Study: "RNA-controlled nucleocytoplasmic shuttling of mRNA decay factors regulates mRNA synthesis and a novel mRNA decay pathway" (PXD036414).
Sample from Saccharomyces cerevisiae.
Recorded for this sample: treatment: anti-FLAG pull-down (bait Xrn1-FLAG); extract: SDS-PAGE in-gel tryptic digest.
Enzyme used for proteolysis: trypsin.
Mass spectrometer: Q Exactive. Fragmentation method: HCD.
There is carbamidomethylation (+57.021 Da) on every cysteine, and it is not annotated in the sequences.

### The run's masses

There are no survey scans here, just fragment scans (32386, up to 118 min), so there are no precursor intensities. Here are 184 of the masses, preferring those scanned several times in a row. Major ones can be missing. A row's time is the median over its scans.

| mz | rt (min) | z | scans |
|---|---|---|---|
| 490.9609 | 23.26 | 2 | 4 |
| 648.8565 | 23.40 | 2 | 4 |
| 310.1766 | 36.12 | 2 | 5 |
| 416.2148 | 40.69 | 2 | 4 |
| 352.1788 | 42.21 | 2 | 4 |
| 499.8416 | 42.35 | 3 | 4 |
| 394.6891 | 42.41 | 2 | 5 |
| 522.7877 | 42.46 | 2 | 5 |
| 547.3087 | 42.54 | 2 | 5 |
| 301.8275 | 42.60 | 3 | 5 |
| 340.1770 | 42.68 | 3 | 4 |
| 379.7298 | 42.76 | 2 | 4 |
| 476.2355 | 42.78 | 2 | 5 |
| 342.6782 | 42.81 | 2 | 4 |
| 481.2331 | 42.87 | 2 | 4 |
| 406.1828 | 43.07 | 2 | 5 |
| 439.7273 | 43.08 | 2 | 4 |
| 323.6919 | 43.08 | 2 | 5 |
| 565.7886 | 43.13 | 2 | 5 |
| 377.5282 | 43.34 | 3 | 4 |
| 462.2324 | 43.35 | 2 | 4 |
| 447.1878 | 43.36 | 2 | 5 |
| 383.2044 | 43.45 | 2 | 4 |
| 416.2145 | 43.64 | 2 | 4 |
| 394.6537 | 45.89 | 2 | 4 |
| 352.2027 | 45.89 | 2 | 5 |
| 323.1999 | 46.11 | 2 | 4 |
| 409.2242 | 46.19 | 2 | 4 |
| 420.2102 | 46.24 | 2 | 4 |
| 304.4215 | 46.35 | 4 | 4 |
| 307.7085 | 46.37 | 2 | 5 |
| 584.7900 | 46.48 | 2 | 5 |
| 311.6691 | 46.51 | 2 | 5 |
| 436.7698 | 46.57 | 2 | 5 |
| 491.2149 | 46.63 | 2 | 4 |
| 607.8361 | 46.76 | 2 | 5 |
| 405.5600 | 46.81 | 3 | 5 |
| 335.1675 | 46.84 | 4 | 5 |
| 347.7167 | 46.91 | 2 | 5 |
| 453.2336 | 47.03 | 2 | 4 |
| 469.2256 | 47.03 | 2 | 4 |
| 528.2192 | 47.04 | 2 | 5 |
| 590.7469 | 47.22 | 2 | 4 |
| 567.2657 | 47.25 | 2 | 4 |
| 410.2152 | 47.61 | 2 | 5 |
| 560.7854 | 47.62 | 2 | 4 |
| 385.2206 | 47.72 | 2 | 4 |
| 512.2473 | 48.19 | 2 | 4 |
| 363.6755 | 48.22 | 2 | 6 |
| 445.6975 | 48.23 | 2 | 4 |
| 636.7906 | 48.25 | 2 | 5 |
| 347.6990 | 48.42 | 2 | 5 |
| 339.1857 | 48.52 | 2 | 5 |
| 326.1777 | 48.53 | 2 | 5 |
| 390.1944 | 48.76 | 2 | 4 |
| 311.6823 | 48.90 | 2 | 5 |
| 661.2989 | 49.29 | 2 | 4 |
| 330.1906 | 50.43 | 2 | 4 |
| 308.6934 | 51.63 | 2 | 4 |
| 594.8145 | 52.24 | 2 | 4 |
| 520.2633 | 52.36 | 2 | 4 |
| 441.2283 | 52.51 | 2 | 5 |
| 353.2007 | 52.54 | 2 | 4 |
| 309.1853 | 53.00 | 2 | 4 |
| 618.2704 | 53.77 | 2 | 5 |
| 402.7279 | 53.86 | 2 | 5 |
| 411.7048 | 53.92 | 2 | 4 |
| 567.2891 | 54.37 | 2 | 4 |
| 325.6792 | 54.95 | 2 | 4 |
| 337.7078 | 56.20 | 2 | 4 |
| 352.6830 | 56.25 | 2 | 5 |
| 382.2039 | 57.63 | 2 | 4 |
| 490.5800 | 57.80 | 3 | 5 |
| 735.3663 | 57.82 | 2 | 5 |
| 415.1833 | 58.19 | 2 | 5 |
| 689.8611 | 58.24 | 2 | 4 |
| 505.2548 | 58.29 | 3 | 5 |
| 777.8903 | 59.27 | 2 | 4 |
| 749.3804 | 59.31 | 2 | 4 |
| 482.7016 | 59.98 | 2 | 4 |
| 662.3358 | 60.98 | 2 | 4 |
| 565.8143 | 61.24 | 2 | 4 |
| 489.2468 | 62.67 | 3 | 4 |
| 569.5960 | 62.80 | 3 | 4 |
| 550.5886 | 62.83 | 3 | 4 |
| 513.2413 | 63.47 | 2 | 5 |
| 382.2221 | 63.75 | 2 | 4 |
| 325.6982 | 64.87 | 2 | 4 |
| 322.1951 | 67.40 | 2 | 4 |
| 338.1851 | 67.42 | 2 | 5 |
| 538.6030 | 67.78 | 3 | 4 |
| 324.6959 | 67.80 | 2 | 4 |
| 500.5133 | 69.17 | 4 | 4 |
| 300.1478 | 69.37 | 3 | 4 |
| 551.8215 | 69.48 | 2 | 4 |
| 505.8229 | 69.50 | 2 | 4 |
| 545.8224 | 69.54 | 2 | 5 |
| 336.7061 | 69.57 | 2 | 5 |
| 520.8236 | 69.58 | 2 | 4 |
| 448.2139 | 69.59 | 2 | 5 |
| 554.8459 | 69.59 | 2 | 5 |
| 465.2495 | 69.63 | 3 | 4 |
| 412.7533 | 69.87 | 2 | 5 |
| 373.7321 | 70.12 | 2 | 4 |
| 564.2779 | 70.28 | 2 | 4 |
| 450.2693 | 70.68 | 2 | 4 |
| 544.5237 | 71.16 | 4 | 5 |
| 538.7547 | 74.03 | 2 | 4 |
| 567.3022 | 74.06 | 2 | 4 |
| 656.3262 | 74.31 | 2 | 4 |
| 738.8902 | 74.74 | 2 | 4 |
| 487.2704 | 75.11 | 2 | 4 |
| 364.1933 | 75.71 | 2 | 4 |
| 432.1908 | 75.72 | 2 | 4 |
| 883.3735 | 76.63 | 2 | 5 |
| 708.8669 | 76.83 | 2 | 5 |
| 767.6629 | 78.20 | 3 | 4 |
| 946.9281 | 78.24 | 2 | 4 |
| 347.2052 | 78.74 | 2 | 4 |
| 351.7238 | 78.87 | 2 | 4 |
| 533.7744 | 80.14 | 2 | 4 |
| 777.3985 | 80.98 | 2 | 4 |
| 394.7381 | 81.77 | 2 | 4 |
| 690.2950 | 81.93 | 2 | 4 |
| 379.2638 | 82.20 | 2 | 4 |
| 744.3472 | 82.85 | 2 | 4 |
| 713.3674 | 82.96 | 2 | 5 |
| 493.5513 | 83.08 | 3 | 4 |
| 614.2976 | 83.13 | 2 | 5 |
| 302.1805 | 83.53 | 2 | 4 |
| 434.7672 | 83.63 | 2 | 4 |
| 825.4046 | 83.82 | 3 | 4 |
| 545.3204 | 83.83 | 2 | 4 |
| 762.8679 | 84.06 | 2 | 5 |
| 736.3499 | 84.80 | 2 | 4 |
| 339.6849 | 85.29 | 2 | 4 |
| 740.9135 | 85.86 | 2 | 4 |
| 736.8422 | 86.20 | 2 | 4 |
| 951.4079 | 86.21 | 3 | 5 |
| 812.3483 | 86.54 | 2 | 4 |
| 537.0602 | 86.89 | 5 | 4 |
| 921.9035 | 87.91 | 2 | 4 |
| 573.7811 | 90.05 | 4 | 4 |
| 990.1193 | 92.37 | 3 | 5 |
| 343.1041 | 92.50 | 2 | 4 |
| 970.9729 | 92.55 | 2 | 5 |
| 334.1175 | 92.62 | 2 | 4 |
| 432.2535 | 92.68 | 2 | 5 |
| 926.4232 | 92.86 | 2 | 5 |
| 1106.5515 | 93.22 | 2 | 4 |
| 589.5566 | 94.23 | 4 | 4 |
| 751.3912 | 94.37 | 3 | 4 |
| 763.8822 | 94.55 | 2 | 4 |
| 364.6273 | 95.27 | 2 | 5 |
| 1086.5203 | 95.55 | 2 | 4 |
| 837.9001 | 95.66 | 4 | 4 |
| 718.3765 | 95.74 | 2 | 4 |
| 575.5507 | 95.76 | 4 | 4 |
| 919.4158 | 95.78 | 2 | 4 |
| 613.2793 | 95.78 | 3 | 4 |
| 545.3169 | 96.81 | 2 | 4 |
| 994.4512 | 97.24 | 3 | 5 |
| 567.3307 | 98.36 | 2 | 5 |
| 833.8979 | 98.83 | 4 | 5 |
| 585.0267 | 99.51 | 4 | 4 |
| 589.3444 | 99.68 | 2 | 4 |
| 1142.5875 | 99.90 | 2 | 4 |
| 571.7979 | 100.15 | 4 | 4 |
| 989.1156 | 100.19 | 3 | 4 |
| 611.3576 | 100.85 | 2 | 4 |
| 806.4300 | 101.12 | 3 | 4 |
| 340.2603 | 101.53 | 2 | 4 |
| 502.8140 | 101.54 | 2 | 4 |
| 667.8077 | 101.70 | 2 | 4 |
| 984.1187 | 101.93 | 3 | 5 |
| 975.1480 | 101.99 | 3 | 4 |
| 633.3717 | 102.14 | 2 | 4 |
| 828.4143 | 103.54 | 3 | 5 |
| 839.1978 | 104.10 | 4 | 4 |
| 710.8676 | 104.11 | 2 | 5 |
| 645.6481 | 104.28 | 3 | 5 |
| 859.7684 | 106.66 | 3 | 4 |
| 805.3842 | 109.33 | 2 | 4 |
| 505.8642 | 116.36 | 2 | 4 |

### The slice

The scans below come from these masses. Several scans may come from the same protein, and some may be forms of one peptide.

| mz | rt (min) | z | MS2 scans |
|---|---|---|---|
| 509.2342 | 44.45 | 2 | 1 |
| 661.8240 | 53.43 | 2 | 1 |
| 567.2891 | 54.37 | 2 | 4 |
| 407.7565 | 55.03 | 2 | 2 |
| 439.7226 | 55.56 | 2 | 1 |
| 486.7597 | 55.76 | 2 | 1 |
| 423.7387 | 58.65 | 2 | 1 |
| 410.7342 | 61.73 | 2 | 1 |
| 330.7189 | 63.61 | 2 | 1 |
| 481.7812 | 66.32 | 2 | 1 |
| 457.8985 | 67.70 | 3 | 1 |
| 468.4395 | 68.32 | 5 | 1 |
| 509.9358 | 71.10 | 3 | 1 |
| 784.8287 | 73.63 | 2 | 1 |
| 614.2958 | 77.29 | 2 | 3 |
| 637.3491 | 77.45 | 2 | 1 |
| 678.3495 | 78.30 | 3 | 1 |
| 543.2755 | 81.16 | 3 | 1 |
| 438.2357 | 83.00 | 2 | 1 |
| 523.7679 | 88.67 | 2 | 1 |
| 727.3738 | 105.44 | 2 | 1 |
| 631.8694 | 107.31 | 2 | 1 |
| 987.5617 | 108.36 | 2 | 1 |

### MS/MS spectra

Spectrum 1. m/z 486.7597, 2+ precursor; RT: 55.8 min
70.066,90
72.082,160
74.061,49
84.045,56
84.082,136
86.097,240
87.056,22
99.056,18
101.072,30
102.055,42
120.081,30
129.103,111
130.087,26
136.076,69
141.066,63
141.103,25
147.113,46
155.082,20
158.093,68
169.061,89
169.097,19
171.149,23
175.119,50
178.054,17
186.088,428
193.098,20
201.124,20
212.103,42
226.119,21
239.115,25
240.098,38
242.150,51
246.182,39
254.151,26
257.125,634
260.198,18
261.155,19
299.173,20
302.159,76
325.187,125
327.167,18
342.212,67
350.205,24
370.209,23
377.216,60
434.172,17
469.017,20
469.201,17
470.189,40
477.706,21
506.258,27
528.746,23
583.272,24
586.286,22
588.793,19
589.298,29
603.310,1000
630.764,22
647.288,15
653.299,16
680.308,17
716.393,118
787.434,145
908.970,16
Proposed peptide: ANALPETTR
Assignment confidence: confident, 99%
Interpreted peaks:
ion	m/z
y5	603.310
b3	257.125
b2	186.088
imm(L/I)	86.097
y7	787.434
y6	716.393
imm(P)	70.066
b2-NH3	169.061
y5^2	302.159
a2	158.093
a4	342.212
y3	377.216
imm(E-H2O)	84.045
y1	175.119
imm(T)	74.061
imm(E)	102.055
b3-NH3	240.098
y4	506.258
b3-H2O	239.115
b4	370.209
imm(N)	87.056
y5-NH3	586.286
int. NAL	299.173

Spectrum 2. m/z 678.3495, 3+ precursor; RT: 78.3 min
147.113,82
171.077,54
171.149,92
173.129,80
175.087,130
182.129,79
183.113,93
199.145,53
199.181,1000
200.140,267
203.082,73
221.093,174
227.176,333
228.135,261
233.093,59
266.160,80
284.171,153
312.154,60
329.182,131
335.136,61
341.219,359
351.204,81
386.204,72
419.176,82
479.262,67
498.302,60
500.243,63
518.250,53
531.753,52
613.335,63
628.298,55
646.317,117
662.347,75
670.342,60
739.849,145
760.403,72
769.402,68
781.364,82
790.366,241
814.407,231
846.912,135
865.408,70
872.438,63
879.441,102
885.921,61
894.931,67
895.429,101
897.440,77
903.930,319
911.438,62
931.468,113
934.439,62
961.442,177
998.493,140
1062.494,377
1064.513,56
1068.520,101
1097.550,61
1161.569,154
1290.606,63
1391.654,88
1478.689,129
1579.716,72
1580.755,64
Proposed peptide: IINLTSTEVTM[Oxidation]SNDTIHK
Assignment confidence: confident, 99%
Interpreted peaks:
ion	m/z
a2	199.181
y9	1062.494
b3	341.219
b2	227.176
y16^2	903.930
int. IN-CO	200.140
int. IN	228.135
y14^2	790.366
y7	814.407
y8	961.442
y10	1161.569
y2	284.171
y13^2	739.849
y9-CH4SO	998.493
y15^2	846.912
int. NLT	329.182
y13	1478.689
y16-NH3^2	895.429
y12	1391.654
y14-H2O^2	781.364
int. TSTE	419.176
y1	147.113
y2-H2O	266.160
y8-CH4SO	897.440
y14	1579.716
y16-H2O^2	894.931
y5	613.335
y11	1290.606
y4	498.302
y9^2	531.753

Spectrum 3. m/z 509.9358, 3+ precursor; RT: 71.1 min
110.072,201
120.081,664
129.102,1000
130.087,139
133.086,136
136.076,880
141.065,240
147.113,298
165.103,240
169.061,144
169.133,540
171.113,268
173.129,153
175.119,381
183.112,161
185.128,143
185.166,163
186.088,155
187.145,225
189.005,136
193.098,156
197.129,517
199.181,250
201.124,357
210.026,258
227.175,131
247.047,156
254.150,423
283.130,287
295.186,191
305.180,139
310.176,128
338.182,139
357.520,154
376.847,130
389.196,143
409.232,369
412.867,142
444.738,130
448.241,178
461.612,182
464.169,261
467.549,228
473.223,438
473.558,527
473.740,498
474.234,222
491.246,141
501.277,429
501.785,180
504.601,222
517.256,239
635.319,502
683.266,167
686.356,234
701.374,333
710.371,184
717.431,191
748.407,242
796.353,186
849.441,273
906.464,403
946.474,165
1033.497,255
Proposed peptide: ANPVISPYSSSHLR
Assignment confidence: probable, 90%
Interpreted peaks:
ion	m/z
imm(Y)	136.076
y8^2	473.740
y1	175.119
y9	1033.497
y9^2	517.256
y6	686.356
imm(H)	110.072
y12^3	448.241
y8	946.474
b2	186.088
b2-NH3	169.061

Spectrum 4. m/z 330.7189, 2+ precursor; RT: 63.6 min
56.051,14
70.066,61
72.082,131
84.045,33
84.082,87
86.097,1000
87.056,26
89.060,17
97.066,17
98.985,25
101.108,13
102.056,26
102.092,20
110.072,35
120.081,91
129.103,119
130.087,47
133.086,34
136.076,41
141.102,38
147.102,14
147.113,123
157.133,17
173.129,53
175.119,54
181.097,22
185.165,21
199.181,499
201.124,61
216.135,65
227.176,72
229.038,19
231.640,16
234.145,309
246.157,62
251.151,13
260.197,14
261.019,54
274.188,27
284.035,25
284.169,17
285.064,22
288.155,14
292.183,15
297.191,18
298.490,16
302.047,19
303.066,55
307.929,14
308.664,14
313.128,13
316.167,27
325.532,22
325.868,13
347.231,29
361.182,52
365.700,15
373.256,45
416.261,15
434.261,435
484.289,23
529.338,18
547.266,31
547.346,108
Proposed peptide: no peptide assigned

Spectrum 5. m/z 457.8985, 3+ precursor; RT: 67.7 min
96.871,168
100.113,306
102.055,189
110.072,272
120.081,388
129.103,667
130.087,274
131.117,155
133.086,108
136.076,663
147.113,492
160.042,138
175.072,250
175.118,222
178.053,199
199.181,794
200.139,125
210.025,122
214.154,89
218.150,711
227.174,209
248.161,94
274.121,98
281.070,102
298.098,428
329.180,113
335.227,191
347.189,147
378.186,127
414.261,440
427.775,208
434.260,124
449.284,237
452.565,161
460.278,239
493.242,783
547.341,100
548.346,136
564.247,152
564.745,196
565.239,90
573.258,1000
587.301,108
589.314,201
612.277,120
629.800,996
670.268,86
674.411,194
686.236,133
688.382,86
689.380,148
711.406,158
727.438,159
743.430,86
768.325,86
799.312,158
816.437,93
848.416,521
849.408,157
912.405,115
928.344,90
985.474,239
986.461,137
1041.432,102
Proposed peptide: ILCHCVELEAK
Assignment confidence: confident, 99%
Interpreted peaks:
ion	m/z
y9^2	573.258
y10^2	629.800
a2	199.181
y8^2	493.242
y2	218.150
y1-H2O	129.103
y7	848.416
y1	147.113
int. CH	298.098
y1-NH3	130.087
imm(H)	110.072
y4	460.278
y8	985.474
b2	227.174
y5	589.314
y9-NH3^2	564.745
imm(E)	102.055
y9-H2O^2	564.247
y3	347.189
y2-H2O	200.139
b7	912.405
y3-H2O	329.180
int. LC	274.121
y6	688.382

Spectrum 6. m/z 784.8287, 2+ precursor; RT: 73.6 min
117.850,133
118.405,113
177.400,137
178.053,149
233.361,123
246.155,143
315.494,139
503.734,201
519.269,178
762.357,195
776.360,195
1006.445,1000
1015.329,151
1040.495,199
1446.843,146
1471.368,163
Proposed peptide: FGEDNPCETLCAR
Assignment confidence: probable, 90%
Interpreted peaks:
ion	m/z
y8	1006.445
y8^2	503.734
y4	519.269
y2	246.155

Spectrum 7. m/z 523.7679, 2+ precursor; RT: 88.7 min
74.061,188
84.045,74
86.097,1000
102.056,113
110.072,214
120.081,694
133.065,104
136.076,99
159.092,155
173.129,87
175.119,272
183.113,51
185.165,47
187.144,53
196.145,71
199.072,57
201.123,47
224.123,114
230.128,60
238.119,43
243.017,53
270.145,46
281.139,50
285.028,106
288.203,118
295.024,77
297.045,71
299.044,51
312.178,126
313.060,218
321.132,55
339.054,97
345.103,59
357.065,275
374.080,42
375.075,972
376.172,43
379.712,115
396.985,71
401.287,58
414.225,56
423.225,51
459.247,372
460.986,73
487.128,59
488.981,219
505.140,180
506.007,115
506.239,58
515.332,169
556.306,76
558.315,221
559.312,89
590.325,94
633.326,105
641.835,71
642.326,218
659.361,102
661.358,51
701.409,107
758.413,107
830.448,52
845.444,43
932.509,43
Proposed peptide: ESEWNILR
Assignment confidence: confident, 99%
Interpreted peaks:
ion	m/z
imm(L/I)	86.097
y7^2	459.247
y1	175.119
y4	515.332
imm(W)	159.092
y2	288.203
a1	102.056
y5	701.409
imm(E-H2O)	84.045
y3	401.287
b2-H2O	199.072
y6	830.448

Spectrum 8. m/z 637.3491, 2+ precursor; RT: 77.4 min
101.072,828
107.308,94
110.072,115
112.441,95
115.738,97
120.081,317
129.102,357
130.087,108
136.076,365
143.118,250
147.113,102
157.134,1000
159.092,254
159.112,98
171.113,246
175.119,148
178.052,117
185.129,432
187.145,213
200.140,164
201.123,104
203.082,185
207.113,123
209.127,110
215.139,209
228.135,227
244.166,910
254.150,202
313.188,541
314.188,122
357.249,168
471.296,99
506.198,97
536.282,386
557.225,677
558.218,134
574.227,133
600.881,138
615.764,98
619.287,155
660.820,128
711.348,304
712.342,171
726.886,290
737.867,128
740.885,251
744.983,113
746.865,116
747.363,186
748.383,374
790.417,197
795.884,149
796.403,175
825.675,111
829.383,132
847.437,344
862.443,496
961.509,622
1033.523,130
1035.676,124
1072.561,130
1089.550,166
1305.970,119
Proposed peptide: ALQVNNYNLPK
Assignment confidence: confident, 99%
Interpreted peaks:
ion	m/z
a2	157.134
y2	244.166
imm(Q)	101.072
y8	961.509
b3	313.188
y7	862.443
b2	185.129
imm(Y)	136.076
y1-H2O	129.102
y3	357.249
y9-NH3	1072.561
y1-NH3	130.087
y1	147.113
y4	471.296
int. NNYN	506.198

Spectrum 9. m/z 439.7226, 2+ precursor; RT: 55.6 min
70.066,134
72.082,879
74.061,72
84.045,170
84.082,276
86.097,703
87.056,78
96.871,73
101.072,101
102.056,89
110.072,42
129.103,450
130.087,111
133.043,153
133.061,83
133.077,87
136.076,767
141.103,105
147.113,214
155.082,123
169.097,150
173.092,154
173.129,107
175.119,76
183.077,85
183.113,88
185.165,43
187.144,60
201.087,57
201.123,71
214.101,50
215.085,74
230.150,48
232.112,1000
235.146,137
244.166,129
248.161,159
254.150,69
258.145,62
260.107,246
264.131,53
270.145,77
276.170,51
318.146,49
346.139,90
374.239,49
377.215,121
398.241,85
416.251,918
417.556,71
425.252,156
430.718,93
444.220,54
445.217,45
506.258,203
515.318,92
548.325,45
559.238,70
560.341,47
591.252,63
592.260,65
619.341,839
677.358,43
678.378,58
Proposed peptide: CVIETTR
Assignment confidence: confident, 99%
Interpreted peaks:
ion	m/z
a2	232.112
imm(V)	72.082
y5	619.341
imm(L/I)	86.097
b2	260.107
y4	506.258
imm(E-H2O)	84.045
a1	133.043
y3	377.215
parent-H2O^2	430.718
imm(E)	102.056
y1	175.119
imm(T)	74.061
y2	276.170

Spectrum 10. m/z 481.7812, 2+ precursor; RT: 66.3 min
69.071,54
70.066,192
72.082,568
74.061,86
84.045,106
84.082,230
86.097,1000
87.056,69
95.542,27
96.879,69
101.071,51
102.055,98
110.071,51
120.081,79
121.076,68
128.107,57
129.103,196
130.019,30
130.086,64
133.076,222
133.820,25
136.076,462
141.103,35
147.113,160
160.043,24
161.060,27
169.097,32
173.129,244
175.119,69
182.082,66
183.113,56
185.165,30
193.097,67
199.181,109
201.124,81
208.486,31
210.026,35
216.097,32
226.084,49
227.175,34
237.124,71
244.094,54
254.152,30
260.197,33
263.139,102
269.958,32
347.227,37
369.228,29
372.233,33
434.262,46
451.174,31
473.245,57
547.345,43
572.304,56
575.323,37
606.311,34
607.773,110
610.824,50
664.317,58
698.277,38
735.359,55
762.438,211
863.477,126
Proposed peptide: VTNTLSSLK
Assignment confidence: confident, 99%
Interpreted peaks:
ion	m/z
imm(L/I)	86.097
imm(V)	72.082
a2	173.129
imm(K-NH3)	84.082
y7	762.438
y1-H2O	129.103
y1	147.113
y8	863.477
imm(T)	74.061
b2	201.124
imm(N)	87.056
y1-NH3	130.086
b2-H2O	183.113
y4	434.262
y5	547.345
y3	347.227
y2	260.197
int. TN	216.097

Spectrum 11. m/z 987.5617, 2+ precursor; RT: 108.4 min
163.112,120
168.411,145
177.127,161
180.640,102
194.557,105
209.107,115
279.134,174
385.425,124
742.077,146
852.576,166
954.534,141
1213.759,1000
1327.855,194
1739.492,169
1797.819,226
Proposed peptide: NANNSFLPYTPLVLVALK
Assignment confidence: possible, 60%
Interpreted peaks:
ion	m/z
y11	1213.759
y8	852.576

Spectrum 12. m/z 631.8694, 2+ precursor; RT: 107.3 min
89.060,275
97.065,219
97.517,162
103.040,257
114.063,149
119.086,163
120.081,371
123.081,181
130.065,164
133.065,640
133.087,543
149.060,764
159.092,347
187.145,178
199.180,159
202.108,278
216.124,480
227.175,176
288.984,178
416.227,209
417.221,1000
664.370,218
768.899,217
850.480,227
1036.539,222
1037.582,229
Proposed peptide: ILWSVLTQFR
Assignment confidence: probable, 90%
Interpreted peaks:
ion	m/z
y7-NH3^2	417.221
imm(F)	120.081
imm(W)	159.092
y7	850.480
y8	1036.539
y5	664.370
b2	227.175
a2	199.180

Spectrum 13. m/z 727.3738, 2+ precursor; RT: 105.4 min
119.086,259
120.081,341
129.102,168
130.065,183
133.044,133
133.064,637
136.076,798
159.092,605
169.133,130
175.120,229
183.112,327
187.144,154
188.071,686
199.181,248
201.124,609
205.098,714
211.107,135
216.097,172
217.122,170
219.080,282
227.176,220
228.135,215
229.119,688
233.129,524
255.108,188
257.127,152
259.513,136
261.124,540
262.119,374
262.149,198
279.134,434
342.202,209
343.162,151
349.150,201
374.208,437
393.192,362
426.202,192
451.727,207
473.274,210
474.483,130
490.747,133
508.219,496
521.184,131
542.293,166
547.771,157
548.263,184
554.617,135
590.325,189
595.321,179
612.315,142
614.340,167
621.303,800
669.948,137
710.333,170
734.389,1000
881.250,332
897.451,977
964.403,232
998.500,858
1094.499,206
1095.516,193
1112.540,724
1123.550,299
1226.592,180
Proposed peptide: IDLNTYIIDMSR
Assignment confidence: confident, 99%
Interpreted peaks:
ion	m/z
y6	734.389
y7	897.451
y8	998.500
y5	621.303
imm(Y)	136.076
y9	1112.540
b2	229.119
a2	201.124
y4	508.219
y3	393.192
int. MS	219.080
int. II-CO	199.181
y1	175.120
int. II	227.176
int. LN	228.135
b3	342.202
y2	262.149
y9-NH3	1095.516
y9-NH3^2	548.263
int. NT	216.097
y9-H2O^2	547.771
int. DLN	343.162
b2-H2O	211.107
y8-H2O^2	490.747

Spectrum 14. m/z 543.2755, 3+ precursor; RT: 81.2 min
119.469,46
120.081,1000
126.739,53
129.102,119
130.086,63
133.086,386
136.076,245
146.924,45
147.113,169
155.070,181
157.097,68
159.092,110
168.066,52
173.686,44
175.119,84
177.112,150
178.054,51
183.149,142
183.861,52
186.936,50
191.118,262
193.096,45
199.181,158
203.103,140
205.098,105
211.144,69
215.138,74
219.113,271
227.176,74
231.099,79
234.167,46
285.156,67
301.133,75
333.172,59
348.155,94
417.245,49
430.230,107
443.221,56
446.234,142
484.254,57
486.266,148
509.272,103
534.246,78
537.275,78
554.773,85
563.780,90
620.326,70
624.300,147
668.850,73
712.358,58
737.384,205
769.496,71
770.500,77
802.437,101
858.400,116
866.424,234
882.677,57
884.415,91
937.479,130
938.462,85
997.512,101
Proposed peptide: FGSPIELSDQHIER
Assignment confidence: confident, 99%
Interpreted peaks:
ion	m/z
imm(F)	120.081
y7-H2O	866.424
y11^3	446.234
b2	205.098
y8	997.512
y7	884.415
y9^2	563.780
y9-H2O^2	554.773
y1	175.119
parent-H2O^3	537.275
y11^2	668.850
y10^2	620.326
y5-NH3^2	333.172
y12^2	712.358
b5-H2O	484.254
y3	417.245
Probably mixed in: FAEIDFQSK, 2+, precursor 542.77. Ions: y1 147.113, b2 219.113, b3 348.155, y4 509.272, y5 624.300, y6 737.384

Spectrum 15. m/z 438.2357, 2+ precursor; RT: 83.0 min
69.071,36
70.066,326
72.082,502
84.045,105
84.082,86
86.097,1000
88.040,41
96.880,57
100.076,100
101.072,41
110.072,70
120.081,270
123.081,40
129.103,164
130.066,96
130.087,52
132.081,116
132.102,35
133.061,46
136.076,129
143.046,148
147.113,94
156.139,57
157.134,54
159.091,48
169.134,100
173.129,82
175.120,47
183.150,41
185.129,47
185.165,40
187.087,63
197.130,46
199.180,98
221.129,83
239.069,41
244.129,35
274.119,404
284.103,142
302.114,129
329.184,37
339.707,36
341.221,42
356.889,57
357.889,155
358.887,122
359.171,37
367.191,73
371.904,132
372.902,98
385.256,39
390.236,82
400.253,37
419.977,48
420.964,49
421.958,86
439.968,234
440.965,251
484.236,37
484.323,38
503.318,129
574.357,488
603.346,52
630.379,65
Proposed peptide: DWALSGVK
Assignment confidence: confident, 98%
Interpreted peaks:
ion	m/z
imm(L/I)	86.097
imm(V)	72.082
y6	574.357
a2	274.119
y1-H2O	129.103
b2-H2O	284.103
y5	503.318
b2	302.114
y1	147.113
imm(K-NH3)	84.082
y4	390.236
int. AL-CO	157.134
y1-NH3	130.087
imm(W)	159.091
int. AL	185.129
a1	88.040
int. ALSG	329.184
int. SGV	244.129

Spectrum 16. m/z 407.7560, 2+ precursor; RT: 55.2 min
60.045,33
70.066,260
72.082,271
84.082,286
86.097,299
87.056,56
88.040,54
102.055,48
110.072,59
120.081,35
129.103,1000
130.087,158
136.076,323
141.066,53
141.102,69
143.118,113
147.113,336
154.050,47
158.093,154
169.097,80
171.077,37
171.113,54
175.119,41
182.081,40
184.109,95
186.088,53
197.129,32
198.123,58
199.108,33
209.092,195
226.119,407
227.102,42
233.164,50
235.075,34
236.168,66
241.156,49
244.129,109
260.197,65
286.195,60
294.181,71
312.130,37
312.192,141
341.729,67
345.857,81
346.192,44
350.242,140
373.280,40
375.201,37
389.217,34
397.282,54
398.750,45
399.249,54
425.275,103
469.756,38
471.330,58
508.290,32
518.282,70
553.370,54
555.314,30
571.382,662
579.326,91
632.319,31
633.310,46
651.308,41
Proposed peptide: DKPTLIK
Assignment confidence: likely, 80%
Could also be: DKPTIIK (unlikely, 20%)
Interpreted peaks, taking the likeliest candidate:
ion	m/z
y1-H2O	129.103
y5	571.382
b2-H2O	226.119
y1	147.113
imm(L/I)	86.097
imm(K-NH3)	84.082
imm(P)	70.066
y1-NH3	130.087
int. PTL	312.192
y6^2	350.242
b2	244.129
int. PTLI	425.275
int. PTL-H2O	294.181
y6-NH3^2	341.729
y2	260.197
y5^2	286.195
y5-H2O	553.370
a1	88.040
parent-H2O^2	398.750
b2-NH3	227.102
y3	373.280
b5	555.314

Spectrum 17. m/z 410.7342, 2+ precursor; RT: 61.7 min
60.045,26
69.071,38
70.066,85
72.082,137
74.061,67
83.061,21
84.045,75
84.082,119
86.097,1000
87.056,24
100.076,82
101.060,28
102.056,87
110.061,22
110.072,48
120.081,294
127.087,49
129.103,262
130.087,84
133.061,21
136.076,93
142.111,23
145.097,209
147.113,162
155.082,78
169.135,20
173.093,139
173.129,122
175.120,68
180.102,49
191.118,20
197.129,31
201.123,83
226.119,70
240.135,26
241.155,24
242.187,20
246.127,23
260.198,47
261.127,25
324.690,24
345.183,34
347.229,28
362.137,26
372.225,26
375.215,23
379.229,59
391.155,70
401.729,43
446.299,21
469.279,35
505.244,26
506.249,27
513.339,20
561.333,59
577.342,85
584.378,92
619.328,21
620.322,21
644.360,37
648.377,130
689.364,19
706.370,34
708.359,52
Proposed peptide: ATAGM[Oxidation]LLK
Assignment confidence: confident, 99%
Interpreted peaks:
ion	m/z
imm(L/I)	86.097
y1-H2O	129.103
a2	145.097
y1	147.113
b2	173.093
y6	648.377
imm(K-NH3)	84.082
y6-CH4SO	584.378
y5	577.342
y1-NH3	130.087
b2-H2O	155.082
b3-H2O	226.119
imm(T)	74.061
y2	260.198
parent-H2O^2	401.729
int. M[Oxidation]L	261.127
y6^2	324.690
y7^2	375.215
y2-H2O	242.187
y5-CH4SO	513.339

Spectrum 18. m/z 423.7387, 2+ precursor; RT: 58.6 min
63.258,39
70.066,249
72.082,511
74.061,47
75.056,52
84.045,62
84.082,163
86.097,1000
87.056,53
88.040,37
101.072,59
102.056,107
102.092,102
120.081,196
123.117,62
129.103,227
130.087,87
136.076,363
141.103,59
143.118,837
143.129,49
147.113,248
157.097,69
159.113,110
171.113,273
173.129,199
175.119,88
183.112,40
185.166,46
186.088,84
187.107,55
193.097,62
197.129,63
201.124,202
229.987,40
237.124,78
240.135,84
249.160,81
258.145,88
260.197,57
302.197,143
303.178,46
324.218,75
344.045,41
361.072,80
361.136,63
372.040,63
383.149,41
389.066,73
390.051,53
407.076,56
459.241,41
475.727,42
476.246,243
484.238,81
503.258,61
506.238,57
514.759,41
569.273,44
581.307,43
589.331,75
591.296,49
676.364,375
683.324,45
Proposed peptide: GISLSGGQK
Assignment confidence: confident, 99%
Interpreted peaks:
ion	m/z
imm(L/I)	86.097
a2	143.118
y7	676.364
b2	171.113
y1	147.113
y5	476.246
y1-H2O	129.103
int. IS	201.124
int. IS-CO	173.129
imm(K-NH3)	84.082
b3	258.145
y1-NH3	130.087
b3-H2O	240.135
int. GQ	186.088
y6	589.331
imm(Q-NH3)	84.045
imm(Q)	101.072
int. IS-H2O	183.112

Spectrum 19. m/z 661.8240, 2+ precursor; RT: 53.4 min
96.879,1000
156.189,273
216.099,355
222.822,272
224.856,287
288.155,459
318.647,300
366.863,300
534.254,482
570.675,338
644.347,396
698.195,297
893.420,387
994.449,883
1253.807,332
Proposed peptide: NTITSSTAM[Oxidation]QPR
Assignment confidence: probable, 90%
Interpreted peaks:
ion	m/z
y9	994.449
y8	893.420
b2	216.099

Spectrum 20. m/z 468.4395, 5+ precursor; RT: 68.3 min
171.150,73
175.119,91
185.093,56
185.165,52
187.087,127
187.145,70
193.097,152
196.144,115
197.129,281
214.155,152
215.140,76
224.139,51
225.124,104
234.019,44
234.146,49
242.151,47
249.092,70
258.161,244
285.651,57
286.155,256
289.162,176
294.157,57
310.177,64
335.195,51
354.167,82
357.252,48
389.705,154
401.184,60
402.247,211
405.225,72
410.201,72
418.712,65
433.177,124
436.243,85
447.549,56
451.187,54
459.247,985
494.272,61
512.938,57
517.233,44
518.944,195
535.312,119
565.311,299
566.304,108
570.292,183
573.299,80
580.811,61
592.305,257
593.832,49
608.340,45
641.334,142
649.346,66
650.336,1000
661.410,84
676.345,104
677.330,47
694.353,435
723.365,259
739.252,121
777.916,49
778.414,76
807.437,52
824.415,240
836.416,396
Proposed peptide: M[Oxidation]TTTIGYGSLHAGSHSVHGAPLK
Assignment confidence: probable, 90%
Interpreted peaks:
ion	m/z
y18^3	592.305
y16^3	518.944
b4-H2O	433.177
y17^3	573.299
y16^2 13C	778.414
b2	249.092
y13^2	649.346
y12^2	580.811
b2-CH4SO	185.093
b4	451.187
y16^2	777.916
y3	357.252

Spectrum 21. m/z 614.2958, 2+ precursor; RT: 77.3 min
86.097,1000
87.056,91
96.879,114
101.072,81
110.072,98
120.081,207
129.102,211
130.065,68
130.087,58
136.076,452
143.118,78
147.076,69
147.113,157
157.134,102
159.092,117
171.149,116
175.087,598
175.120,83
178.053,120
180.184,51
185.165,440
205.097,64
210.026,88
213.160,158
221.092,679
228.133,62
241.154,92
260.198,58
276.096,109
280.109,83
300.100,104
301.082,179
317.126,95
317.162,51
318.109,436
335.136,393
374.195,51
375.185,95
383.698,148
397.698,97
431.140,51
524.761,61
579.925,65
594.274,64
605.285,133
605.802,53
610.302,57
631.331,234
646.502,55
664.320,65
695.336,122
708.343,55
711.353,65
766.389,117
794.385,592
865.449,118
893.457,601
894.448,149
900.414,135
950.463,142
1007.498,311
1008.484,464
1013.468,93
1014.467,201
Proposed peptide: no reliable match

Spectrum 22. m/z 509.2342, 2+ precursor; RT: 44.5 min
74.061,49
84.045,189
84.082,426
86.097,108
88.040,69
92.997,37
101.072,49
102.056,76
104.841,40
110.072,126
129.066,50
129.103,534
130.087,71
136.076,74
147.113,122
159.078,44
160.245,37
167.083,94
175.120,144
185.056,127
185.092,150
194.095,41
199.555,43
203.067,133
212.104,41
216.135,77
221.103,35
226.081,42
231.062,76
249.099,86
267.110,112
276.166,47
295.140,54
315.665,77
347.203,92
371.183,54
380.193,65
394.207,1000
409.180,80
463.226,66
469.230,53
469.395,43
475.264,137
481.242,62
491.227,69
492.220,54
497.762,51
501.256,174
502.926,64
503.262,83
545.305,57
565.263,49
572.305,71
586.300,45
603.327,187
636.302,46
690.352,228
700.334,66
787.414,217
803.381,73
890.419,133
Proposed peptide: DDPSQQATR
Assignment confidence: confident, 99%
Interpreted peaks:
ion	m/z
y7^2	394.207
y6	690.352
y7	787.414
imm(Q-NH3)	84.045
y5	603.327
y1	175.120
y4	475.264
a2	203.067
y3	347.203
b2	231.062
a1	88.040
imm(Q)	101.072
imm(T)	74.061
y2	276.166
y5-NH3	586.300

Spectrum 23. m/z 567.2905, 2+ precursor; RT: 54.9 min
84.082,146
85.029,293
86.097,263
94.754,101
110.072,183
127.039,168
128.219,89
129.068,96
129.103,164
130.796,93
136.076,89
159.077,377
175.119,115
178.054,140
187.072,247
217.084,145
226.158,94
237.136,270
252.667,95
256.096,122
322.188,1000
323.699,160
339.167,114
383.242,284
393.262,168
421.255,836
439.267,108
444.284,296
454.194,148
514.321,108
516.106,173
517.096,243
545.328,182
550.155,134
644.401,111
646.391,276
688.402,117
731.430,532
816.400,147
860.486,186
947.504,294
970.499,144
Proposed peptide: DASESVTPVTK
Assignment confidence: confident, 99%
Interpreted peaks:
ion	m/z
y7	731.430
a2	159.077
y4	444.284
y9	947.504
b2	187.072
y8	860.486
y5	545.328
y1-H2O	129.103
imm(K-NH3)	84.082
b3-H2O	256.096
y6	644.401

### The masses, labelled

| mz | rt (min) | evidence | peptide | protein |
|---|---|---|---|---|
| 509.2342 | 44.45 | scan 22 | DDPSQQATR | LEU4 (or a close relative) |
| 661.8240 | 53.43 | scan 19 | NTITSSTAM[Oxidation]QPR | YEL043W |
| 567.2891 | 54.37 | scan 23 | DASESVTPVTK | CDS1 |
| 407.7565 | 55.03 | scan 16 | DKPTLIK (I or L uncertain) | TKL1 (or a close relative) |
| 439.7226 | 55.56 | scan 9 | CVIETTR | REP1 |
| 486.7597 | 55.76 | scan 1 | ANALPETTR | CPS1 |
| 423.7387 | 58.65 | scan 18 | GISLSGGQK | YCF1 (or a close relative) |
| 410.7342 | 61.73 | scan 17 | ATAGM[Oxidation]LLK | KAP104 |
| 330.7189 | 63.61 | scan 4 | not assigned | - |
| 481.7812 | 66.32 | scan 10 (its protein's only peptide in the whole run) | VTNTLSSLK | LTV1 (rests on one peptide) |
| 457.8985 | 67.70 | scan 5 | ILCHCVELEAK | KAP104 |
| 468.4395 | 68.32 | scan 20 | M[Oxidation]TTTIGYGSLHAGSHSVHGAPLK | TKL1 |
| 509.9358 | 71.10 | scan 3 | ANPVISPYSSSHLR | YEL043W |
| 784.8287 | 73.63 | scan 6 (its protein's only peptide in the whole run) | FGEDNPCETLCAR | TMN3 (rests on one peptide) |
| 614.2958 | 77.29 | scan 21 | not assigned | - |
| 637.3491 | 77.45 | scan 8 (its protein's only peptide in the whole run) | ALQVNNYNLPK | TRZ1 (rests on one peptide) |
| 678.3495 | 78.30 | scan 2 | IINLTSTEVTM[Oxidation]SNDTIHK | KAP104 |
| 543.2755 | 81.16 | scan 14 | FGSPIELSDQHIER | NEO1 |
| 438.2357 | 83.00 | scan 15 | DWALSGVK | GAA1 |
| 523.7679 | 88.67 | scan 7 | ESEWNILR | GAA1 |
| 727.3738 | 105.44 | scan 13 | IDLNTYIIDMSR | KAP104 |
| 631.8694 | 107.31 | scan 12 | ILWSVLTQFR | LAC1 |
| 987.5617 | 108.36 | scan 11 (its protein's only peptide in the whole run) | NANNSFLPYTPLVLVALK (uncertain) | PSP1, if the peptide is right (rests on one peptide) |

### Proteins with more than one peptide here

- Scans 2, 5, 13 and 17: 4 peptides of Importin subunit beta-2 (KAP104, P38217). These scans cover residues 77-84, 637-647, 770-781 and 854-871 of its 918 residues.
- Scans 3 and 19: 2 peptides of Uncharacterized protein YEL043W (YEL043W, P32618). These scans cover residues 153-164 and 716-729 of its 956 residues.
- Scans 7 and 15: 2 peptides of GPI transamidase component GAA1 (GAA1, P39012). These scans cover residues 69-76 and 280-287 of its 614 residues.
- Scans 16 and 20: 2 peptides of Transketolase 1 (TKL1, P23254). These scans cover residues 239-268 of its 680 residues. 1 of the peptides could also come from a close relative.